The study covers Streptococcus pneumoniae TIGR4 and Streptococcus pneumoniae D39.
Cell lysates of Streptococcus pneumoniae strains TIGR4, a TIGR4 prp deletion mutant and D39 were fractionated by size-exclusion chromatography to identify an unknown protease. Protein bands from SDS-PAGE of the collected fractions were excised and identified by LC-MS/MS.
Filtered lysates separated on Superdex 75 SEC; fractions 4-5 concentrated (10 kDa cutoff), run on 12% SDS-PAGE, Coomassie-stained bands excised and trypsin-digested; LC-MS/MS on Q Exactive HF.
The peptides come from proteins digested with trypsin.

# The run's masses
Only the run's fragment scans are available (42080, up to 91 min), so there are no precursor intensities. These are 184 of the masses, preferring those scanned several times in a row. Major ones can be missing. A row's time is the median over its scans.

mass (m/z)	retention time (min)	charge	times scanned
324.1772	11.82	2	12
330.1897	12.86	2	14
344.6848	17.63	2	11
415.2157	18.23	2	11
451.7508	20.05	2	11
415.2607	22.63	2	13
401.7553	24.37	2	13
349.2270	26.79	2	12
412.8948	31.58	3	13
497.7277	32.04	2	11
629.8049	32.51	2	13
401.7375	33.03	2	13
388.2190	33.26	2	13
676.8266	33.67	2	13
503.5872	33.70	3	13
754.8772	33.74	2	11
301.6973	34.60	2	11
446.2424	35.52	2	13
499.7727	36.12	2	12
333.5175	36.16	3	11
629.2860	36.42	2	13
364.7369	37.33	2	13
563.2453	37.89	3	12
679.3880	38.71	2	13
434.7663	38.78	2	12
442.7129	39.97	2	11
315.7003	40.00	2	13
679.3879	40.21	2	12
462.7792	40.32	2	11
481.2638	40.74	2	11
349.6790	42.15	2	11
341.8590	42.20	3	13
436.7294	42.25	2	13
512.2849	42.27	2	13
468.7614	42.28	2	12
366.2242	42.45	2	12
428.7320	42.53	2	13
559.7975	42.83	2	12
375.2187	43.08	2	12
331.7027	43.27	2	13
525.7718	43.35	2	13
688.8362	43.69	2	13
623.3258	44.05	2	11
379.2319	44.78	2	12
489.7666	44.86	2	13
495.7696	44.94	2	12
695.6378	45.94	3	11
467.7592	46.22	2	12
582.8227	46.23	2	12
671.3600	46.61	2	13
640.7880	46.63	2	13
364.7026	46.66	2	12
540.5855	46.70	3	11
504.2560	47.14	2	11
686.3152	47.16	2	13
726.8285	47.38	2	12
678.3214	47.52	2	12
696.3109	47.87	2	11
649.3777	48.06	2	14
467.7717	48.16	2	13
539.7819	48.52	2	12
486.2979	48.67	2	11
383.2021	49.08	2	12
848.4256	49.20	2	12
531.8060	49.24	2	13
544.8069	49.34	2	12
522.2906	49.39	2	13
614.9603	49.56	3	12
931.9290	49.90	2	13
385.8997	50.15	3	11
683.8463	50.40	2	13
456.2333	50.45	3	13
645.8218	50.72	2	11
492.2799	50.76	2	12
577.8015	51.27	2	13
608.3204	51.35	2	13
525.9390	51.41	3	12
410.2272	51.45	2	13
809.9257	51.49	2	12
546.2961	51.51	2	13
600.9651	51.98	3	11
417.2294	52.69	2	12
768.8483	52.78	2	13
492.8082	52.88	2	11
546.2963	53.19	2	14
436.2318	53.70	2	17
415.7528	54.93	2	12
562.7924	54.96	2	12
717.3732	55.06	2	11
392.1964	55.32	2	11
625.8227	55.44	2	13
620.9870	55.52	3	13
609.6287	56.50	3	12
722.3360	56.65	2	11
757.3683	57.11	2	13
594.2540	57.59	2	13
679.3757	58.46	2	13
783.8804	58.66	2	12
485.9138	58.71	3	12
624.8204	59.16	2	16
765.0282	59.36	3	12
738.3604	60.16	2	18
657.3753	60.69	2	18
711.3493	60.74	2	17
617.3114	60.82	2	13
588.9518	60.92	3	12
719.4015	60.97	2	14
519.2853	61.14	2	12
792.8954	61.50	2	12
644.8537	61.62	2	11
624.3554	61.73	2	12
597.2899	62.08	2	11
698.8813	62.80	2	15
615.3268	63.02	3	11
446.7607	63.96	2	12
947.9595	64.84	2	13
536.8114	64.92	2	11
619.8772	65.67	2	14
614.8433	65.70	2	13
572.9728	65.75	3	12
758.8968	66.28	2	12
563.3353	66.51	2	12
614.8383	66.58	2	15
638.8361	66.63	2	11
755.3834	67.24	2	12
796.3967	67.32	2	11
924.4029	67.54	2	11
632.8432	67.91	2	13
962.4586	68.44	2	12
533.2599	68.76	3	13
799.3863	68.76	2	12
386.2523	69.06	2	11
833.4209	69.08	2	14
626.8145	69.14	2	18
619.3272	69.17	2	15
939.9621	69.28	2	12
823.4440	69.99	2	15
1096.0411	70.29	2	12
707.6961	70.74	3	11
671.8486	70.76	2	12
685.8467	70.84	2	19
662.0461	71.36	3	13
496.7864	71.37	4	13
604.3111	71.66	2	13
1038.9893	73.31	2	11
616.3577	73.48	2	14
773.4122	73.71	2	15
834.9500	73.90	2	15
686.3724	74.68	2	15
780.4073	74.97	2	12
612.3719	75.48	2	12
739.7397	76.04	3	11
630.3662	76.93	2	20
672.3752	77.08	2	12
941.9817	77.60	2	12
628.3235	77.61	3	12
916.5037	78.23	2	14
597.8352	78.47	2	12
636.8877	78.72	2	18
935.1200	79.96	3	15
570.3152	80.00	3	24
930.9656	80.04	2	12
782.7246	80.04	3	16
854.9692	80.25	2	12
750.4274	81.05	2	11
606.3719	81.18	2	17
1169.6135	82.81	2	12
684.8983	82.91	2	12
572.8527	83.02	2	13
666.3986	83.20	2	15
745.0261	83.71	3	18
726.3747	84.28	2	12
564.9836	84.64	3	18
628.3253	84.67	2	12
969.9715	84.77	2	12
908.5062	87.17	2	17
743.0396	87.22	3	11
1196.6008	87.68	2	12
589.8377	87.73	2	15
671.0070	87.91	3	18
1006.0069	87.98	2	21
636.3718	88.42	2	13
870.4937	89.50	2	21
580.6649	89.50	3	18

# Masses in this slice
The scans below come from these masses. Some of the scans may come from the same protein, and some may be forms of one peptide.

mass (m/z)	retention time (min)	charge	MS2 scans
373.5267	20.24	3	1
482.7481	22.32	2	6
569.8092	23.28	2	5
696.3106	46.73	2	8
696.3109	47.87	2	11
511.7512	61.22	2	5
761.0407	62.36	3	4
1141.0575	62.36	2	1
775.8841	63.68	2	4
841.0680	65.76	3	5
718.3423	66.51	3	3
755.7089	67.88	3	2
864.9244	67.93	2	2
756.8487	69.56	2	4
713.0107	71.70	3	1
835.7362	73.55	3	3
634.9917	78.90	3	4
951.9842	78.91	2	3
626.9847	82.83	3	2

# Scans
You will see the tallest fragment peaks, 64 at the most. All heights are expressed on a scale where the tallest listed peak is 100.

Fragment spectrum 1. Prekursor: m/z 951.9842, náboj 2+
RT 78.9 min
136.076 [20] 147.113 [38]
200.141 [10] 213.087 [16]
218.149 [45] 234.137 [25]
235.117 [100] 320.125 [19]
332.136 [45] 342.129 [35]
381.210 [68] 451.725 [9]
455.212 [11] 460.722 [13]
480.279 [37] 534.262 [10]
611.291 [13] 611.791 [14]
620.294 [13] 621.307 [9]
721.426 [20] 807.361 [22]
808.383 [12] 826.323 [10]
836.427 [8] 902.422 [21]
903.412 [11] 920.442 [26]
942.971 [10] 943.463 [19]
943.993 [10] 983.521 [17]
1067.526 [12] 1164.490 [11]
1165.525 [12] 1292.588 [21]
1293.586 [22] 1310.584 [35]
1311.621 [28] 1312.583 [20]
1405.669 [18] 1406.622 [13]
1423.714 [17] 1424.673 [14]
Leading candidate: HPDEINTLFDGAIVYAK (0.99)
Source protein: Aminopeptidase (pepN, A0A0H2ZN13)
Annotated peaks: 136.076 [Imm-Y]; 147.113 [y1]; 213.087 [int. PD]; 218.149 [y2]; 235.117 [b2]; 320.125 [int. FDG]; 332.136 [b3-H2O]; 342.129 [int. PDE]; 381.210 [y3]; 451.725 [b8-H2O++]; 455.212 [int. PDEI]; 460.722 [b8++]; 480.279 [y4]; 534.262 [b9++]; 611.291 [b11-H2O++]; 611.791 [b11-H2O++ iso1]; 620.294 [b11++]; 721.426 [y7]; 807.361 [b7]; 902.422 [b8-H2O]; 903.412 [b8-NH3]; 920.442 [b8]; 942.971 [prec-H2O++]; 943.463 [prec-NH3++]; 983.521 [y9]; 1067.526 [b9]; 1165.525 [b10-NH3]; 1292.588 [b12-H2O]; 1293.586 [b12-NH3]; 1310.584 [b12]; 1405.669 [b13-H2O]

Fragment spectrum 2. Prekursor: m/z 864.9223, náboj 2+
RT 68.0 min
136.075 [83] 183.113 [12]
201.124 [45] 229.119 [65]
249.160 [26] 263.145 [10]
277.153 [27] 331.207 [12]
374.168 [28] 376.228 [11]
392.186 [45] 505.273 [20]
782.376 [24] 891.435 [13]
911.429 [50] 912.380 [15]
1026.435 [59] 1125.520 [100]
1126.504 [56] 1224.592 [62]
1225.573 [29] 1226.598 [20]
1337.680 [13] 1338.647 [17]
Leading candidate: EVYLVVDENSTFASR (0.99)
Source protein: Aminopeptidase (pepN, A0A0H2ZN13)
Annotated peaks: 136.075 [Imm-Y]; 201.124 [a2]; 229.119 [b2]; 374.168 [b3-H2O]; 376.228 [int. VYL]; 392.186 [b3]; 505.273 [b4]; 782.376 [y7]; 911.429 [y8]; 1026.435 [y9]; 1125.520 [y10]; 1224.592 [y11]; 1337.680 [y12]

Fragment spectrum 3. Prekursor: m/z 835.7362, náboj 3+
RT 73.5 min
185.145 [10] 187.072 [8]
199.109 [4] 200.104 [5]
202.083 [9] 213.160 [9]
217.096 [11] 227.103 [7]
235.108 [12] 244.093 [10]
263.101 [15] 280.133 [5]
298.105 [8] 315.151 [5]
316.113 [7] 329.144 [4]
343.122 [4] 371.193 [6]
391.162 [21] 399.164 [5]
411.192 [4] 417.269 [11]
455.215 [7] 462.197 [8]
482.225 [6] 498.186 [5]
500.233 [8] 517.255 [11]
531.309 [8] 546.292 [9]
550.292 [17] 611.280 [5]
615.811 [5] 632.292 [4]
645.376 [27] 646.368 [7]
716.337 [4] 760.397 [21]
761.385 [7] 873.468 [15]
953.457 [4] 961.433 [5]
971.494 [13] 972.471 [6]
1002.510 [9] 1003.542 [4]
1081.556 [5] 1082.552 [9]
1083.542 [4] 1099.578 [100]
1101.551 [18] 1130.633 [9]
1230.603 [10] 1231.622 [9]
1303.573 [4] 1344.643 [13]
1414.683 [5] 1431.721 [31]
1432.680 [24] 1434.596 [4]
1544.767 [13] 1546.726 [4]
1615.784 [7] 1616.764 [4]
Leading candidate: FDQAEGELALSNMPEIDVENRK (0.99)
Source protein: Aminopeptidase (pepN, A0A0H2ZN13)
Annotated peaks: 187.072 [int. EG]; 200.104 [int. QA]; 202.083 [int. SN]; 227.103 [int. PE]; 235.108 [a2]; 244.093 [int. DQ]; 263.101 [b2]; 316.113 [int. EGE]; 329.144 [int. QAE]; 371.193 [int. GELA]; 391.162 [b3]; 455.215 [int. PEID]; 462.197 [b4]; 546.292 [y4]; 550.292 [y9++]; 615.811 [y10++]; 645.376 [y5]; 716.337 [y12++]; 760.397 [y6]; 873.468 [y7]; 961.433 [b9]; 1002.510 [y8]; 1081.556 [y9-H2O]; 1082.552 [y9-NH3]; 1099.578 [y9]; 1230.603 [y10]; 1344.643 [y11]; 1414.683 [y12-NH3]; 1544.767 [y13]; 1615.784 [y14]

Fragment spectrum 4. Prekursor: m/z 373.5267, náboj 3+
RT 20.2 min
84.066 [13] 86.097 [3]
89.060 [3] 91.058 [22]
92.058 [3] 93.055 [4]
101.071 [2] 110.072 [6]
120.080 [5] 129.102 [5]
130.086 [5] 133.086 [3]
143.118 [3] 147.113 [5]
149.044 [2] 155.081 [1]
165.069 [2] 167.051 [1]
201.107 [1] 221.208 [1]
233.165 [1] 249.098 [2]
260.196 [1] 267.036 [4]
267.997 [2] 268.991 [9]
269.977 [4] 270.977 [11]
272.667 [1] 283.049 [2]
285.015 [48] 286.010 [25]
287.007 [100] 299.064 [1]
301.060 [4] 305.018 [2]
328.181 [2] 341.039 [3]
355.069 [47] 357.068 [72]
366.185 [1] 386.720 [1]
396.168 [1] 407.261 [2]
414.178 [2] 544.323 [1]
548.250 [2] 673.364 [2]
Leading candidate: M(ox)QAVEHFIK (0.90)
Source protein: Aminopeptidase (pepN, A0A0H2ZN13)
Annotated peaks: 86.097 [Imm-L/I]; 101.071 [Imm-Q]; 110.072 [Imm-H]; 120.080 [Imm-F]; 129.102 [y1-H2O]; 130.086 [y1-NH3]; 147.113 [y1]; 260.196 [y2]; 272.667 [y4++]; 328.181 [y5-H2O++]; 386.720 [y6++]; 407.261 [y3]; 544.323 [y4]; 673.364 [y5]

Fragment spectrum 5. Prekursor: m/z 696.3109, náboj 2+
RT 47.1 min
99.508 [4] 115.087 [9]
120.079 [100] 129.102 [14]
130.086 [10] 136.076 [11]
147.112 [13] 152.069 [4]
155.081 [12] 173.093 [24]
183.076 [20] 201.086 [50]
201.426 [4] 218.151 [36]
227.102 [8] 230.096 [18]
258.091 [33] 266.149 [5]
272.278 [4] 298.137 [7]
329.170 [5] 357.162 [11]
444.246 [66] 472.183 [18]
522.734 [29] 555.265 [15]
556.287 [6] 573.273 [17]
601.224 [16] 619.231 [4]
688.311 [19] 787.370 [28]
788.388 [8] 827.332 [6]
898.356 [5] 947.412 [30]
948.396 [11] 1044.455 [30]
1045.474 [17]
Leading candidate: EAFPC(cam)VDEPEAK (0.99)
Source protein: Aminopeptidase (pepN, A0A0H2ZN13)
Annotated peaks: 120.079 [Imm-F]; 129.102 [y1-H2O]; 130.086 [y1-NH3]; 147.112 [y1]; 173.093 [a2]; 183.076 [b2-H2O]; 201.086 [b2]; 218.151 [y2]; 227.102 [int. EP]; 230.096 [int. PC(cam)-CO]; 258.091 [int. PC(cam)]; 298.137 [int. PEA]; 444.246 [y4]; 472.183 [int. PC(cam)VD]; 522.734 [y9++]; 601.224 [int. PC(cam)VDE]; 688.311 [y6]; 787.370 [y7]; 947.412 [y8]; 1044.455 [y9]

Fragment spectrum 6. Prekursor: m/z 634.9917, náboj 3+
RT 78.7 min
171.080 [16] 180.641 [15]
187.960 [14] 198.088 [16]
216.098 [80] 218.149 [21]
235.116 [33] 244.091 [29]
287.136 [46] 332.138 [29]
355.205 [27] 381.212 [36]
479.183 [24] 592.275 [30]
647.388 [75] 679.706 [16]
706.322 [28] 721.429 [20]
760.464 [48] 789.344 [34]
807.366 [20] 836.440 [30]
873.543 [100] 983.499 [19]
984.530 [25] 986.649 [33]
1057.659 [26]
The same neutral mass as scan 1, in a different charge state and at about the same time. Shared peaks include scan 1's b2, b7, y2, y3 and y7.
Leading candidate: HPDEINTLFDGAIVYAK (0.99)
Source protein: Aminopeptidase (pepN, A0A0H2ZN13)
Annotated peaks: 198.088 [int. NT-H2O]; 216.098 [int. NT]; 218.149 [y2]; 235.116 [b2]; 244.091 [int. DGA]; 332.138 [b3-H2O]; 381.212 [y3]; 479.183 [b4]; 592.275 [b5]; 647.388 [y6-NH3]; 706.322 [b6]; 721.429 [y7]; 789.344 [b7-H2O]; 807.366 [b7]; 836.440 [y8]

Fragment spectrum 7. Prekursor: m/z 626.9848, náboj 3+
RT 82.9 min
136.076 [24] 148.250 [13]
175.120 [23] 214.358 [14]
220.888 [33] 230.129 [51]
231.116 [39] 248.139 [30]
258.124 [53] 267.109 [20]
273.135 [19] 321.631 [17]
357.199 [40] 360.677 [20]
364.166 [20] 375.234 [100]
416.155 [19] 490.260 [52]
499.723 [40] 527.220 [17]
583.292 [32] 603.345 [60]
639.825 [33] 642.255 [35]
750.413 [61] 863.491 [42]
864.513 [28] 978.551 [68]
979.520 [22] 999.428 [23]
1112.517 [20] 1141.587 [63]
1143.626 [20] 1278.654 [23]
Leading candidate: QFVPEHYDLFLDLSR (0.99)
Source protein: Aminopeptidase (pepN, A0A0H2ZN13)
Annotated peaks: 136.076 [Imm-Y]; 175.120 [y1]; 248.139 [a2]; 258.124 [b2-H2O]; 267.109 [int. EH]; 360.677 [b6-H2O++]; 375.234 [y3]; 416.155 [int. HYD]; 490.260 [y4]; 499.723 [b8-H2O++]; 527.220 [int. PEHY]; 583.292 [b5-H2O]; 603.345 [y5]; 639.825 [y10++]; 642.255 [int. PEHYD]; 750.413 [y6]; 863.491 [y7]; 999.428 [b8-NH3]; 1141.587 [y9]; 1278.654 [y10]

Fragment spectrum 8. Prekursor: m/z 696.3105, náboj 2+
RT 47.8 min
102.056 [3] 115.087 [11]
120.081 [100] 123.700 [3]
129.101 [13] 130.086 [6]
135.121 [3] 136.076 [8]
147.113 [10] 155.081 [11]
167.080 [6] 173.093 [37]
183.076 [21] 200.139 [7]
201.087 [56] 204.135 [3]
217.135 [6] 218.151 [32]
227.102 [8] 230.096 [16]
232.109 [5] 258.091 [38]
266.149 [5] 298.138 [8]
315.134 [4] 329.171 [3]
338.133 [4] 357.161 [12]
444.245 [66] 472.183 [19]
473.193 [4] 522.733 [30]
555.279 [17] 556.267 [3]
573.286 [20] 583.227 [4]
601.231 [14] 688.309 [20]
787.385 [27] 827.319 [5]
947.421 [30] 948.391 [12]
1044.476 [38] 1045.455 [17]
Same precursor as scan 5. The peaks in common include scan 5's y1, y2, y4, y6, y7, y8, y9 and y9++.
Leading candidate: EAFPC(cam)VDEPEAK (0.99)
Source protein: Aminopeptidase (pepN, A0A0H2ZN13)
Annotated peaks: 102.056 [a1]; 120.081 [Imm-F]; 129.101 [y1-H2O]; 130.086 [y1-NH3]; 147.113 [y1]; 173.093 [a2]; 183.076 [b2-H2O]; 200.139 [y2-H2O]; 201.087 [b2]; 218.151 [y2]; 227.102 [int. EP]; 230.096 [int. PC(cam)-CO]; 258.091 [int. PC(cam)]; 298.138 [int. PEA]; 357.161 [int. PC(cam)V]; 444.245 [y4]; 522.733 [y9++]; 555.279 [y5-H2O]; 556.267 [y5-NH3]; 573.286 [y5]; 601.231 [int. PC(cam)VDE]; 688.309 [y6]; 787.385 [y7]; 947.421 [y8]; 948.391 [b8]; 1044.476 [y9]

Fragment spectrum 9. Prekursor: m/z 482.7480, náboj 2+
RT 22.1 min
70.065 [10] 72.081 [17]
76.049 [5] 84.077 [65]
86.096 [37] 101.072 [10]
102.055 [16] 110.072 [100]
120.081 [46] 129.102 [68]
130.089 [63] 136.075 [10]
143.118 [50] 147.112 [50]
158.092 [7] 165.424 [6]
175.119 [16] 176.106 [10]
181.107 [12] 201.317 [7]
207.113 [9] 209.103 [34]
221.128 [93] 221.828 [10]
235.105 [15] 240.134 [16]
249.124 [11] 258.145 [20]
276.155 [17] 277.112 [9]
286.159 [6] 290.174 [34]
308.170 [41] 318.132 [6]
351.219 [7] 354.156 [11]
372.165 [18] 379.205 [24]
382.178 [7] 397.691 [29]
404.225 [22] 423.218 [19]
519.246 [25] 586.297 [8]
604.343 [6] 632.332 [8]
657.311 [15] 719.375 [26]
Leading candidate: GLHAYFEK (0.99)
Source protein: Aminopeptidase (pepN, A0A0H2ZN13)
Annotated peaks: 86.096 [Imm-L/I]; 102.055 [Imm-E]; 110.072 [Imm-H]; 120.081 [Imm-F]; 129.102 [y1-H2O]; 130.089 [y1-NH3]; 136.075 [Imm-Y]; 143.118 [a2]; 147.112 [y1]; 181.107 [int. HA-CO]; 207.113 [int. AY-CO]; 209.103 [int. HA]; 235.105 [int. AY]; 258.145 [y2-H2O]; 276.155 [y2]; 308.170 [b3]; 372.165 [int. HAY]; 379.205 [b4]; 397.691 [y6++]; 423.218 [y3]; 586.297 [y4]; 657.311 [y5]

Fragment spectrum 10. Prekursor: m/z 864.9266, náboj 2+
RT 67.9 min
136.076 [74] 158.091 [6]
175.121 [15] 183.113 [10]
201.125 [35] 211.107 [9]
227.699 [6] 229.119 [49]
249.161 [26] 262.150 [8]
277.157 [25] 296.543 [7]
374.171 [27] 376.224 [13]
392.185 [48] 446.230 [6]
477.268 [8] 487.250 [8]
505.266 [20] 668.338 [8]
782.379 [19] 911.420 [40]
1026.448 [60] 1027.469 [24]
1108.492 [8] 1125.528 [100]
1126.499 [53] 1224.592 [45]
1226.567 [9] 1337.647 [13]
The same precursor as scan 2 and at about the same time. Shared peaks include that scan's b2, b3, b4, y7, y8, y9, y10 and y11.
Leading candidate: EVYLVVDENSTFASR (0.99)
Source protein: Aminopeptidase (pepN, A0A0H2ZN13)
Annotated peaks: 136.076 [Imm-Y]; 158.091 [y1-NH3]; 175.121 [y1]; 201.125 [a2]; 211.107 [b2-H2O]; 229.119 [b2]; 249.161 [int. YL-CO]; 262.150 [y2]; 277.157 [int. YL]; 374.171 [b3-H2O]; 376.224 [int. VYL]; 392.185 [b3]; 477.268 [a4]; 487.250 [b4-H2O]; 505.266 [b4]; 668.338 [y6]; 782.379 [y7]; 911.420 [y8]; 1026.448 [y9]; 1108.492 [y10-NH3]; 1125.528 [y10]; 1224.592 [y11]; 1337.647 [y12]

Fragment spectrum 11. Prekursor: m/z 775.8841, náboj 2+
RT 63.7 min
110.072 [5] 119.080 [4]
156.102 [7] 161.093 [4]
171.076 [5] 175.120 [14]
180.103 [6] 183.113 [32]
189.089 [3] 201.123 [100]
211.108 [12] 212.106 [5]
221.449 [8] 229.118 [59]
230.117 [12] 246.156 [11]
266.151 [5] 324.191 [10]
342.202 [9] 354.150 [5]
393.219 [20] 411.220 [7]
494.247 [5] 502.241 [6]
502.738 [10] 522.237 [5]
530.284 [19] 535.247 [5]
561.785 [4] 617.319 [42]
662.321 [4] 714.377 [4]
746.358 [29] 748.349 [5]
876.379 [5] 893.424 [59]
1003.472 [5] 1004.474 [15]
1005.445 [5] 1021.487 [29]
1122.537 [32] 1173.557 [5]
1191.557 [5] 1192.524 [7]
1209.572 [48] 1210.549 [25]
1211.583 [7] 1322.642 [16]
Leading candidate: EVLSTQFESHFAR (0.99)
Source protein: Aminopeptidase (pepN, A0A0H2ZN13)
Annotated peaks: 110.072 [Imm-H]; 161.093 [int. ST-CO]; 171.076 [int. ST-H2O]; 175.120 [y1]; 189.089 [int. ST]; 201.123 [a2]; 211.108 [b2-H2O]; 229.118 [b2]; 246.156 [y2]; 324.191 [b3-H2O]; 342.202 [b3]; 393.219 [y3]; 411.220 [b4-H2O]; 502.241 [y8-H2O++]; 502.738 [y8-NH3++]; 530.284 [b5]; 617.319 [y5]; 746.358 [y6]; 893.424 [y7]; 1003.472 [b9-H2O]; 1004.474 [b9-NH3]; 1021.487 [b9]; 1122.537 [y9]; 1191.557 [y10-H2O]; 1192.524 [y10-NH3]; 1209.572 [y10]; 1322.642 [y11]

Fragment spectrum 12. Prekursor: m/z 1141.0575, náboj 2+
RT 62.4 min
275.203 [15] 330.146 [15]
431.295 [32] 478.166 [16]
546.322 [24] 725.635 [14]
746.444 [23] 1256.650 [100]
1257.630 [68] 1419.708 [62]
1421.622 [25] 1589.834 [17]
Leading candidate: ITDNM(ox)TGIYPSYYTVDGVKK (0.90)
Source protein: Aminopeptidase (pepN, A0A0H2ZN13)
Annotated peaks: 275.203 [y2]; 431.295 [y4]; 546.322 [y5]; 746.444 [y7]; 1256.650 [y11]; 1419.708 [y12]; 1589.834 [y14]

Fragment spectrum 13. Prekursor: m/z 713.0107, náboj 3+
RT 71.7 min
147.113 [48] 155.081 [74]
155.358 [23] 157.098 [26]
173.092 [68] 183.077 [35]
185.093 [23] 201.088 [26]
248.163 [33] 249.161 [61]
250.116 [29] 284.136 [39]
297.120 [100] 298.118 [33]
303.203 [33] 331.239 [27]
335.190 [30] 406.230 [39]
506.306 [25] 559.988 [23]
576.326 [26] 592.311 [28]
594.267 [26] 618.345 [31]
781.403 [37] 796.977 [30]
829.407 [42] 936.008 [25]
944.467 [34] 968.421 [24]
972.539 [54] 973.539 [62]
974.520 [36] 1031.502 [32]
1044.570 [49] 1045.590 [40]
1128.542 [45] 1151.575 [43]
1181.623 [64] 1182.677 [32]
Leading candidate: ITDNMTGIYPSYYTVDGVK (0.90)
Source protein: Aminopeptidase (pepN, A0A0H2ZN13)
Annotated peaks: 147.113 [y1]; 303.203 [y3]; 618.345 [y6]; 781.403 [y7]; 944.467 [y8]; 1031.502 [y9]; 1128.542 [y10]

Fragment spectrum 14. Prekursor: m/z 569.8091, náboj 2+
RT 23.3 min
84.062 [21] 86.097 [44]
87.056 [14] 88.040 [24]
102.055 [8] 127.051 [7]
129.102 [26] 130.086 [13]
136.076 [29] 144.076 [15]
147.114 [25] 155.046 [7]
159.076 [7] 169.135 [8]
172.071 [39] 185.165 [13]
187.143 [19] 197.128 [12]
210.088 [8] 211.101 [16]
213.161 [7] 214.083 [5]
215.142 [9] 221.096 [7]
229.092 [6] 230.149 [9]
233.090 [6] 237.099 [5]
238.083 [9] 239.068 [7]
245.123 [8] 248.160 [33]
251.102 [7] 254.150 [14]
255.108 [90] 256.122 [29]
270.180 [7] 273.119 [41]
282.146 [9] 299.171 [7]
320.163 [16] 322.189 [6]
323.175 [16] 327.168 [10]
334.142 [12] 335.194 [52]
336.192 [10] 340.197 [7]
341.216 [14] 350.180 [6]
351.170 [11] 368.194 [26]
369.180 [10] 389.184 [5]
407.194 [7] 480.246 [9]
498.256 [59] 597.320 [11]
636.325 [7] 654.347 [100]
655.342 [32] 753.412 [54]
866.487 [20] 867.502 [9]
Leading candidate: NGTLVGVYSTK (0.99)
Source protein: Aminopeptidase (pepN, A0A0H2ZN13)
Annotated peaks: 86.097 [Imm-L/I]; 87.056 [a1]; 129.102 [y1-H2O]; 130.086 [y1-NH3]; 136.076 [Imm-Y]; 144.076 [a2]; 147.114 [y1]; 155.046 [b2-NH3]; 159.076 [int. GT]; 172.071 [b2]; 185.165 [int. LV-CO]; 213.161 [int. LV]; 230.149 [y2-H2O]; 233.090 [int. YS-H2O]; 245.123 [a3]; 248.160 [y2]; 251.102 [int. YS]; 255.108 [b3-H2O]; 270.180 [int. LVG]; 273.119 [b3]; 299.171 [y5++]; 320.163 [int. GVY]; 335.194 [y3]; 368.194 [b4-H2O]; 369.180 [b4-NH3]; 407.194 [int. GVYS]; 480.246 [y4-H2O]; 498.256 [y4]; 597.320 [y5]; 636.325 [y6-H2O]; 654.347 [y6]; 753.412 [y7]; 866.487 [y8]

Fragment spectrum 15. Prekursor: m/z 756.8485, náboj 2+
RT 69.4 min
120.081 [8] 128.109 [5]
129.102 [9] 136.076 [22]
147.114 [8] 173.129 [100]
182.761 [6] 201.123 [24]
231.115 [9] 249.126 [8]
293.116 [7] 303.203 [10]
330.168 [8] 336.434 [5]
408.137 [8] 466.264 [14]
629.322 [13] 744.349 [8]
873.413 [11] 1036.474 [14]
Leading candidate: SIEFYEDYYGVK (0.99)
Source protein: Aminopeptidase (pepN, A0A0H2ZN13)
Annotated peaks: 120.081 [Imm-F]; 129.102 [y1-H2O]; 136.076 [Imm-Y]; 147.114 [y1]; 173.129 [a2]; 201.123 [b2]; 293.116 [int. YE]; 303.203 [y3]; 330.168 [b3]; 466.264 [y4]; 629.322 [y5]; 744.349 [y6]; 873.413 [y7]; 1036.474 [y8]

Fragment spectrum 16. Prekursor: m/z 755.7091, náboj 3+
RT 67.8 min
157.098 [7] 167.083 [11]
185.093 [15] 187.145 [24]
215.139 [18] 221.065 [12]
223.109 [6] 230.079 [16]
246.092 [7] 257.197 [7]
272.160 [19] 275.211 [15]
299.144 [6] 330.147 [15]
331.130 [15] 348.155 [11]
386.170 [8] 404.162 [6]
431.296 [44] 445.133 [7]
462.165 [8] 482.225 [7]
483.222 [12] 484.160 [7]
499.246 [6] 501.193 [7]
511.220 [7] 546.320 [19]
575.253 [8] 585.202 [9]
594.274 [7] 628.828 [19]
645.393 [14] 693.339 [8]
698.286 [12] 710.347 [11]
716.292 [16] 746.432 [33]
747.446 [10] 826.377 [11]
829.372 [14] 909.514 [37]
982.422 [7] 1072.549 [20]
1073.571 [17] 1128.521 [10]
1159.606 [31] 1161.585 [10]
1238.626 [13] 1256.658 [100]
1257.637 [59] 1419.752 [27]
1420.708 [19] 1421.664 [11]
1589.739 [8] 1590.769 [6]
Compared with scan 12, this peptide measures about 15.99 Da lighter. Recurring here: scan 12's y2, y4, y5, y7 and y11.
Leading candidate: ITDNMTGIYPSYYTVDGVKK (0.99)
Source protein: Aminopeptidase (pepN, A0A0H2ZN13)
Annotated peaks: 157.098 [int. GV]; 167.083 [int. PS-H2O]; 185.093 [int. PS]; 187.145 [a2]; 215.139 [b2]; 230.079 [int. DN]; 246.092 [int. NM]; 257.197 [y2-H2O]; 272.160 [int. TGI]; 275.211 [y2]; 330.147 [int. YPS-H2O]; 348.155 [int. YPS]; 404.162 [int. NMTG]; 431.296 [y4]; 462.165 [int. TDNM]; 511.220 [int. YPSY]; 546.320 [y5]; 575.253 [b5]; 628.828 [y11++]; 645.393 [y6]; 710.347 [y12++]; 716.292 [b7-NH3]; 746.432 [y7]; 829.372 [b8-NH3]; 909.514 [y8]; 1072.549 [y9]; 1159.606 [y10]; 1238.626 [y11-H2O]; 1256.658 [y11]

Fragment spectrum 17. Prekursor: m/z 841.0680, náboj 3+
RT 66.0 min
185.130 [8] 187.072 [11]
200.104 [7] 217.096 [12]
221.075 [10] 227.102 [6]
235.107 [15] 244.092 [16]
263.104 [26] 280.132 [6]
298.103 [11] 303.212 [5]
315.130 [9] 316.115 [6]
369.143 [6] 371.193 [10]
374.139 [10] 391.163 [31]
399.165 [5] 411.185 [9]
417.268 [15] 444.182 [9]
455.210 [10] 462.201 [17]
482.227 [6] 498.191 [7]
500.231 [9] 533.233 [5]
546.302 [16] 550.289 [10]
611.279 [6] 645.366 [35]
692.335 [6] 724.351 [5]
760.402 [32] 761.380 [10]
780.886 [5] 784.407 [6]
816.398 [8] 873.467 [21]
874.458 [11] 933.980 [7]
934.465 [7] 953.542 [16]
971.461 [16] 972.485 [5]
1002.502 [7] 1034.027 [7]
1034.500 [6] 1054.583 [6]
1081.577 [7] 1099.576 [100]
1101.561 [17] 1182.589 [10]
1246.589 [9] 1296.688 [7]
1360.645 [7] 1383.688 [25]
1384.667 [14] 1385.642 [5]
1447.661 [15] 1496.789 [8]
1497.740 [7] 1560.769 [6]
Relative to scan 3, this peptide measures about 16.00 Da heavier. The peaks in common include that scan's b4, y4, y5, y6, y7, y8, y9 and y9++. Moved by the same mass, divided by the ion's charge: scan 3's y10 to 1246.589, y11 to 1360.645, y12++ to 724.351, y13 to 1560.769.
Leading candidate: FDQAEGELALSNM(ox)PEIDVENRK (0.99)
Source protein: Aminopeptidase (pepN, A0A0H2ZN13)
Annotated peaks: 185.130 [int. LA]; 187.072 [int. EG]; 200.104 [int. QA]; 227.102 [int. PE]; 235.107 [a2]; 244.092 [int. DQ]; 263.104 [b2]; 298.103 [int. EGE-H2O]; 303.212 [y2]; 315.130 [int. DQA]; 316.115 [int. EGE]; 371.193 [int. GELA]; 374.139 [b3-NH3]; 391.163 [b3]; 444.182 [b4-H2O]; 455.210 [int. PEID]; 462.201 [b4]; 546.302 [y4]; 550.289 [y9++]; 645.366 [y5]; 724.351 [y12++]; 760.402 [y6]; 780.886 [y13++]; 784.407 [y14-CH4SO++]; 816.398 [y14++]; 873.467 [y7]; 1002.502 [y8]; 1081.577 [y9-H2O]; 1099.576 [y9]; 1246.589 [y10]; 1360.645 [y11]; 1383.688 [y12-CH4SO]; 1447.661 [y12]; 1560.769 [y13]

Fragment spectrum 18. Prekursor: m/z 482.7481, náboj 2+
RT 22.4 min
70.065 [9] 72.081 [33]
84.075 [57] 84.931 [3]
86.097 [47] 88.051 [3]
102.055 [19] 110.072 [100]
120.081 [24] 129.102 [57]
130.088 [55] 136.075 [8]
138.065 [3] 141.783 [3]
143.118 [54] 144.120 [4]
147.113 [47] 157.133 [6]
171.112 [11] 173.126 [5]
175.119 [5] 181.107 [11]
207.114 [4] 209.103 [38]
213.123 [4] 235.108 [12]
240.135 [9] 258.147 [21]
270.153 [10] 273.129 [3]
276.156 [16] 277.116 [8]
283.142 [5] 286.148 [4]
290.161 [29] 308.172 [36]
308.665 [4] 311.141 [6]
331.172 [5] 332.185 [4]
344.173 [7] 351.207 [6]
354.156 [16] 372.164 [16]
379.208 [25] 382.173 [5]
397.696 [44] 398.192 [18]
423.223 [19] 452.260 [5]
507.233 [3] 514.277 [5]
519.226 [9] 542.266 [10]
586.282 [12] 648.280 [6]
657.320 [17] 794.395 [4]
The same precursor as scan 9 and at about the same time. Recurring here: scan 9's b3, b4, y1, y2, y3, y4, y5 and y6++.
Leading candidate: GLHAYFEK (0.99)
Source protein: Aminopeptidase (pepN, A0A0H2ZN13)
Annotated peaks: 86.097 [Imm-L/I]; 102.055 [Imm-E]; 110.072 [Imm-H]; 120.081 [Imm-F]; 129.102 [y1-H2O]; 130.088 [y1-NH3]; 136.075 [Imm-Y]; 143.118 [a2]; 144.120 [a2 iso1]; 147.113 [y1]; 171.112 [b2]; 181.107 [int. HA-CO]; 207.114 [int. AY-CO]; 209.103 [int. HA]; 235.108 [int. AY]; 258.147 [y2-H2O]; 276.156 [y2]; 277.116 [int. FE]; 283.142 [int. YF-CO]; 290.161 [b3-H2O]; 308.172 [b3]; 311.141 [int. YF]; 372.164 [int. HAY]; 379.208 [b4]; 382.173 [int. AYF]; 397.696 [y6++]; 423.223 [y3]; 514.277 [a5]; 542.266 [b5]; 586.282 [y4]; 657.320 [y5]; 794.395 [y6]

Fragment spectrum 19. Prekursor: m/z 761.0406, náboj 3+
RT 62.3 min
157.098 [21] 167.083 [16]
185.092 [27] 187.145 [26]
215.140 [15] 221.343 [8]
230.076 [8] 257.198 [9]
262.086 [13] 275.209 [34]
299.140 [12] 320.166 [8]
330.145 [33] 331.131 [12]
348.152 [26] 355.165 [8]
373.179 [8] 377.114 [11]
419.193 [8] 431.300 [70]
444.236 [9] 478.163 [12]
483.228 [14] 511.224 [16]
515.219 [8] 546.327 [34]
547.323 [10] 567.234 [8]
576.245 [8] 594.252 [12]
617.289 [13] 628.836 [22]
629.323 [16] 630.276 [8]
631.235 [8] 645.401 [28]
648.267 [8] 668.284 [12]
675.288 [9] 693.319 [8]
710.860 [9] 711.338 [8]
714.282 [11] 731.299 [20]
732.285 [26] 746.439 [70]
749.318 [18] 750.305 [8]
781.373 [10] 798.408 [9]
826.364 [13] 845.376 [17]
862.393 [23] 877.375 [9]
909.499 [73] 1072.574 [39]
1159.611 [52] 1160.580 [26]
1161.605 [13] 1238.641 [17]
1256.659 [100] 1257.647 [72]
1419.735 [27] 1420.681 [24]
Same neutral mass as scan 12, in a different charge state and at about the same time. The peaks in common include that scan's y2, y4, y5, y7, y11 and y12.
Leading candidate: ITDNM(ox)TGIYPSYYTVDGVKK (0.99)
Source protein: Aminopeptidase (pepN, A0A0H2ZN13)
Annotated peaks: 157.098 [int. GV]; 167.083 [int. PS-H2O]; 185.092 [int. PS]; 187.145 [a2]; 215.140 [b2]; 257.198 [y2-H2O]; 262.086 [int. NM(ox)]; 275.209 [y2]; 377.114 [int. DNM(ox)]; 431.300 [y4]; 478.163 [int. TDNM(ox)]; 511.224 [int. YPSY]; 515.219 [int. SYYT]; 546.327 [y5]; 628.836 [y11++]; 645.401 [y6]; 711.338 [int. PSYYTV]; 731.299 [b7-H2O]; 732.285 [b7-NH3]; 746.439 [y7]; 749.318 [b7]; 798.408 [b8-CH4SO]; 845.376 [b8-NH3]; 862.393 [b8]; 909.499 [y8]; 1072.574 [y9]; 1159.611 [y10]; 1238.641 [y11-H2O]; 1256.659 [y11]; 1419.735 [y12]

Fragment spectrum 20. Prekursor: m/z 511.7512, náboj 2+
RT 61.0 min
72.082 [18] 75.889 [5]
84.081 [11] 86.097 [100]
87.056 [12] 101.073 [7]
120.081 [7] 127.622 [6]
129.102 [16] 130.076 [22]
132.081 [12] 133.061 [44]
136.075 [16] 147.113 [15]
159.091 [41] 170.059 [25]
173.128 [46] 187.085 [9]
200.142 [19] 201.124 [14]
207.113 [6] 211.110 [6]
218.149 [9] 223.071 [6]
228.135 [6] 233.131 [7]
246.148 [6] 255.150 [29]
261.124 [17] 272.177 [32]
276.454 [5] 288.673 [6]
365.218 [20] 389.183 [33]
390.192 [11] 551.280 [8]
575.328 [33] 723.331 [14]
Leading candidate: WLGDADFAK (0.99)
Source protein: Aminopeptidase (pepN, A0A0H2ZN13)
Annotated peaks: 84.081 [Imm-K-NH3]; 86.097 [Imm-L/I]; 120.081 [Imm-F]; 129.102 [y1-H2O]; 147.113 [y1]; 159.091 [Imm-W]; 201.124 [y2-NH3]; 218.149 [y2]; 272.177 [a2]; 365.218 [y3]; 551.280 [y5]; 723.331 [y7]

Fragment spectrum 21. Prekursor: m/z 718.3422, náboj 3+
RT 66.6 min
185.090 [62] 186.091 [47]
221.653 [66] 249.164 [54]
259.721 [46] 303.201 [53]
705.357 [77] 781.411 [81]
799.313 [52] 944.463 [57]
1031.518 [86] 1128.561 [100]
Relative to scan 13, the neutral mass is about 15.99 Da heavier. Recurring here: scan 13's y3, y7, y8, y9 and y10.
Leading candidate: ITDNM(ox)TGIYPSYYTVDGVK (0.90)
Source protein: Aminopeptidase (pepN, A0A0H2ZN13)
Annotated peaks: 185.090 [int. PS]; 303.201 [y3]; 781.411 [y7]; 944.463 [y8]; 1031.518 [y9]; 1128.561 [y10]

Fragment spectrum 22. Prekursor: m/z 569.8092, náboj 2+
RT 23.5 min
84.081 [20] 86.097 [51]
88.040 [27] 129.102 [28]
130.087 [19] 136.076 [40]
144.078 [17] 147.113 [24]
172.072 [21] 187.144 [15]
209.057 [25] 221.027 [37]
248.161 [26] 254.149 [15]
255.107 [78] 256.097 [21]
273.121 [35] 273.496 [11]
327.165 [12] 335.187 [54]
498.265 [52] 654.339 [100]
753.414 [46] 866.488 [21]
Same precursor as scan 14 and at about the same time. The peaks in common include that scan's b3, y1, y2, y3, y4, y6, y7 and y8.
Leading candidate: NGTLVGVYSTK (0.99)
Source protein: Aminopeptidase (pepN, A0A0H2ZN13)
Annotated peaks: 84.081 [Imm-K-NH3]; 86.097 [Imm-L/I]; 129.102 [y1-H2O]; 130.087 [y1-NH3]; 136.076 [Imm-Y]; 144.078 [a2]; 147.113 [y1]; 172.072 [b2]; 248.161 [y2]; 255.107 [b3-H2O]; 256.097 [b3-NH3]; 273.121 [b3]; 335.187 [y3]; 498.265 [y4]; 654.339 [y6]; 753.414 [y7]; 866.488 [y8]

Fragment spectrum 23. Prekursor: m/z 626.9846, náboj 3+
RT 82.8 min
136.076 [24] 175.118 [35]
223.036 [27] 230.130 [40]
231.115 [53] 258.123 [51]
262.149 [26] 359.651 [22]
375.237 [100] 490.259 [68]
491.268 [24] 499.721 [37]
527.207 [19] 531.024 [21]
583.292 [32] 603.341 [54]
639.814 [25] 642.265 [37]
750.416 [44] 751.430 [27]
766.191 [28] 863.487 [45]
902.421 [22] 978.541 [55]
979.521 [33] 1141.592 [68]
Same precursor as scan 7 and at about the same time. The peaks in common include scan 7's y1, y3, y4, y5, y6, y7, y9 and y10++.
Leading candidate: QFVPEHYDLFLDLSR (0.99)
Source protein: Aminopeptidase (pepN, A0A0H2ZN13)
Annotated peaks: 136.076 [Imm-Y]; 175.118 [y1]; 258.123 [b2-H2O]; 262.149 [y2]; 375.237 [y3]; 490.259 [y4]; 499.721 [b8-H2O++]; 583.292 [b5-H2O]; 603.341 [y5]; 639.814 [y10++]; 750.416 [y6]; 863.487 [y7]; 978.541 [y8]; 1141.592 [y9]

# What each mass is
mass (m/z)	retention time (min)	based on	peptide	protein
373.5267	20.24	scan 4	M(ox)QAVEHFIK	pepN
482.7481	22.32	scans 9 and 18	GLHAYFEK	pepN
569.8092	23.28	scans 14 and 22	NGTLVGVYSTK	pepN
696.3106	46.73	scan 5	EAFPC(cam)VDEPEAK	pepN
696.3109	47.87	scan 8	EAFPC(cam)VDEPEAK	pepN
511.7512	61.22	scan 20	WLGDADFAK	pepN
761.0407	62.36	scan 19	ITDNM(ox)TGIYPSYYTVDGVKK	pepN
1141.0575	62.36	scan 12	ITDNM(ox)TGIYPSYYTVDGVKK	pepN
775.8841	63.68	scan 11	EVLSTQFESHFAR	pepN
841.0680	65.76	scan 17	FDQAEGELALSNM(ox)PEIDVENRK	pepN
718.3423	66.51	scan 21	ITDNM(ox)TGIYPSYYTVDGVK	pepN
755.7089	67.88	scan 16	ITDNMTGIYPSYYTVDGVKK	pepN
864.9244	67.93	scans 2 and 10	EVYLVVDENSTFASR	pepN
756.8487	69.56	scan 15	SIEFYEDYYGVK	pepN
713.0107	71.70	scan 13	ITDNMTGIYPSYYTVDGVK	pepN
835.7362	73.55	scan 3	FDQAEGELALSNMPEIDVENRK	pepN
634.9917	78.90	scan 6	HPDEINTLFDGAIVYAK	pepN
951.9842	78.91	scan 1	HPDEINTLFDGAIVYAK	pepN
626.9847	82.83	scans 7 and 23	QFVPEHYDLFLDLSR	pepN

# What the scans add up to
- Scans 1, 2, 3, 4, 5, 6, 7, 8, 9, 10, 11, 12, 13, 14, 15, 16, 17, 18, 19, 20, 21, 22 and 23: 13 peptides of Aminopeptidase (pepN, A0A0H2ZN13). These scans cover residues 1-24, 94-138, 147-168, 202-212, 229-240, 269-283, 365-381 and 392-408 of its 848 residues.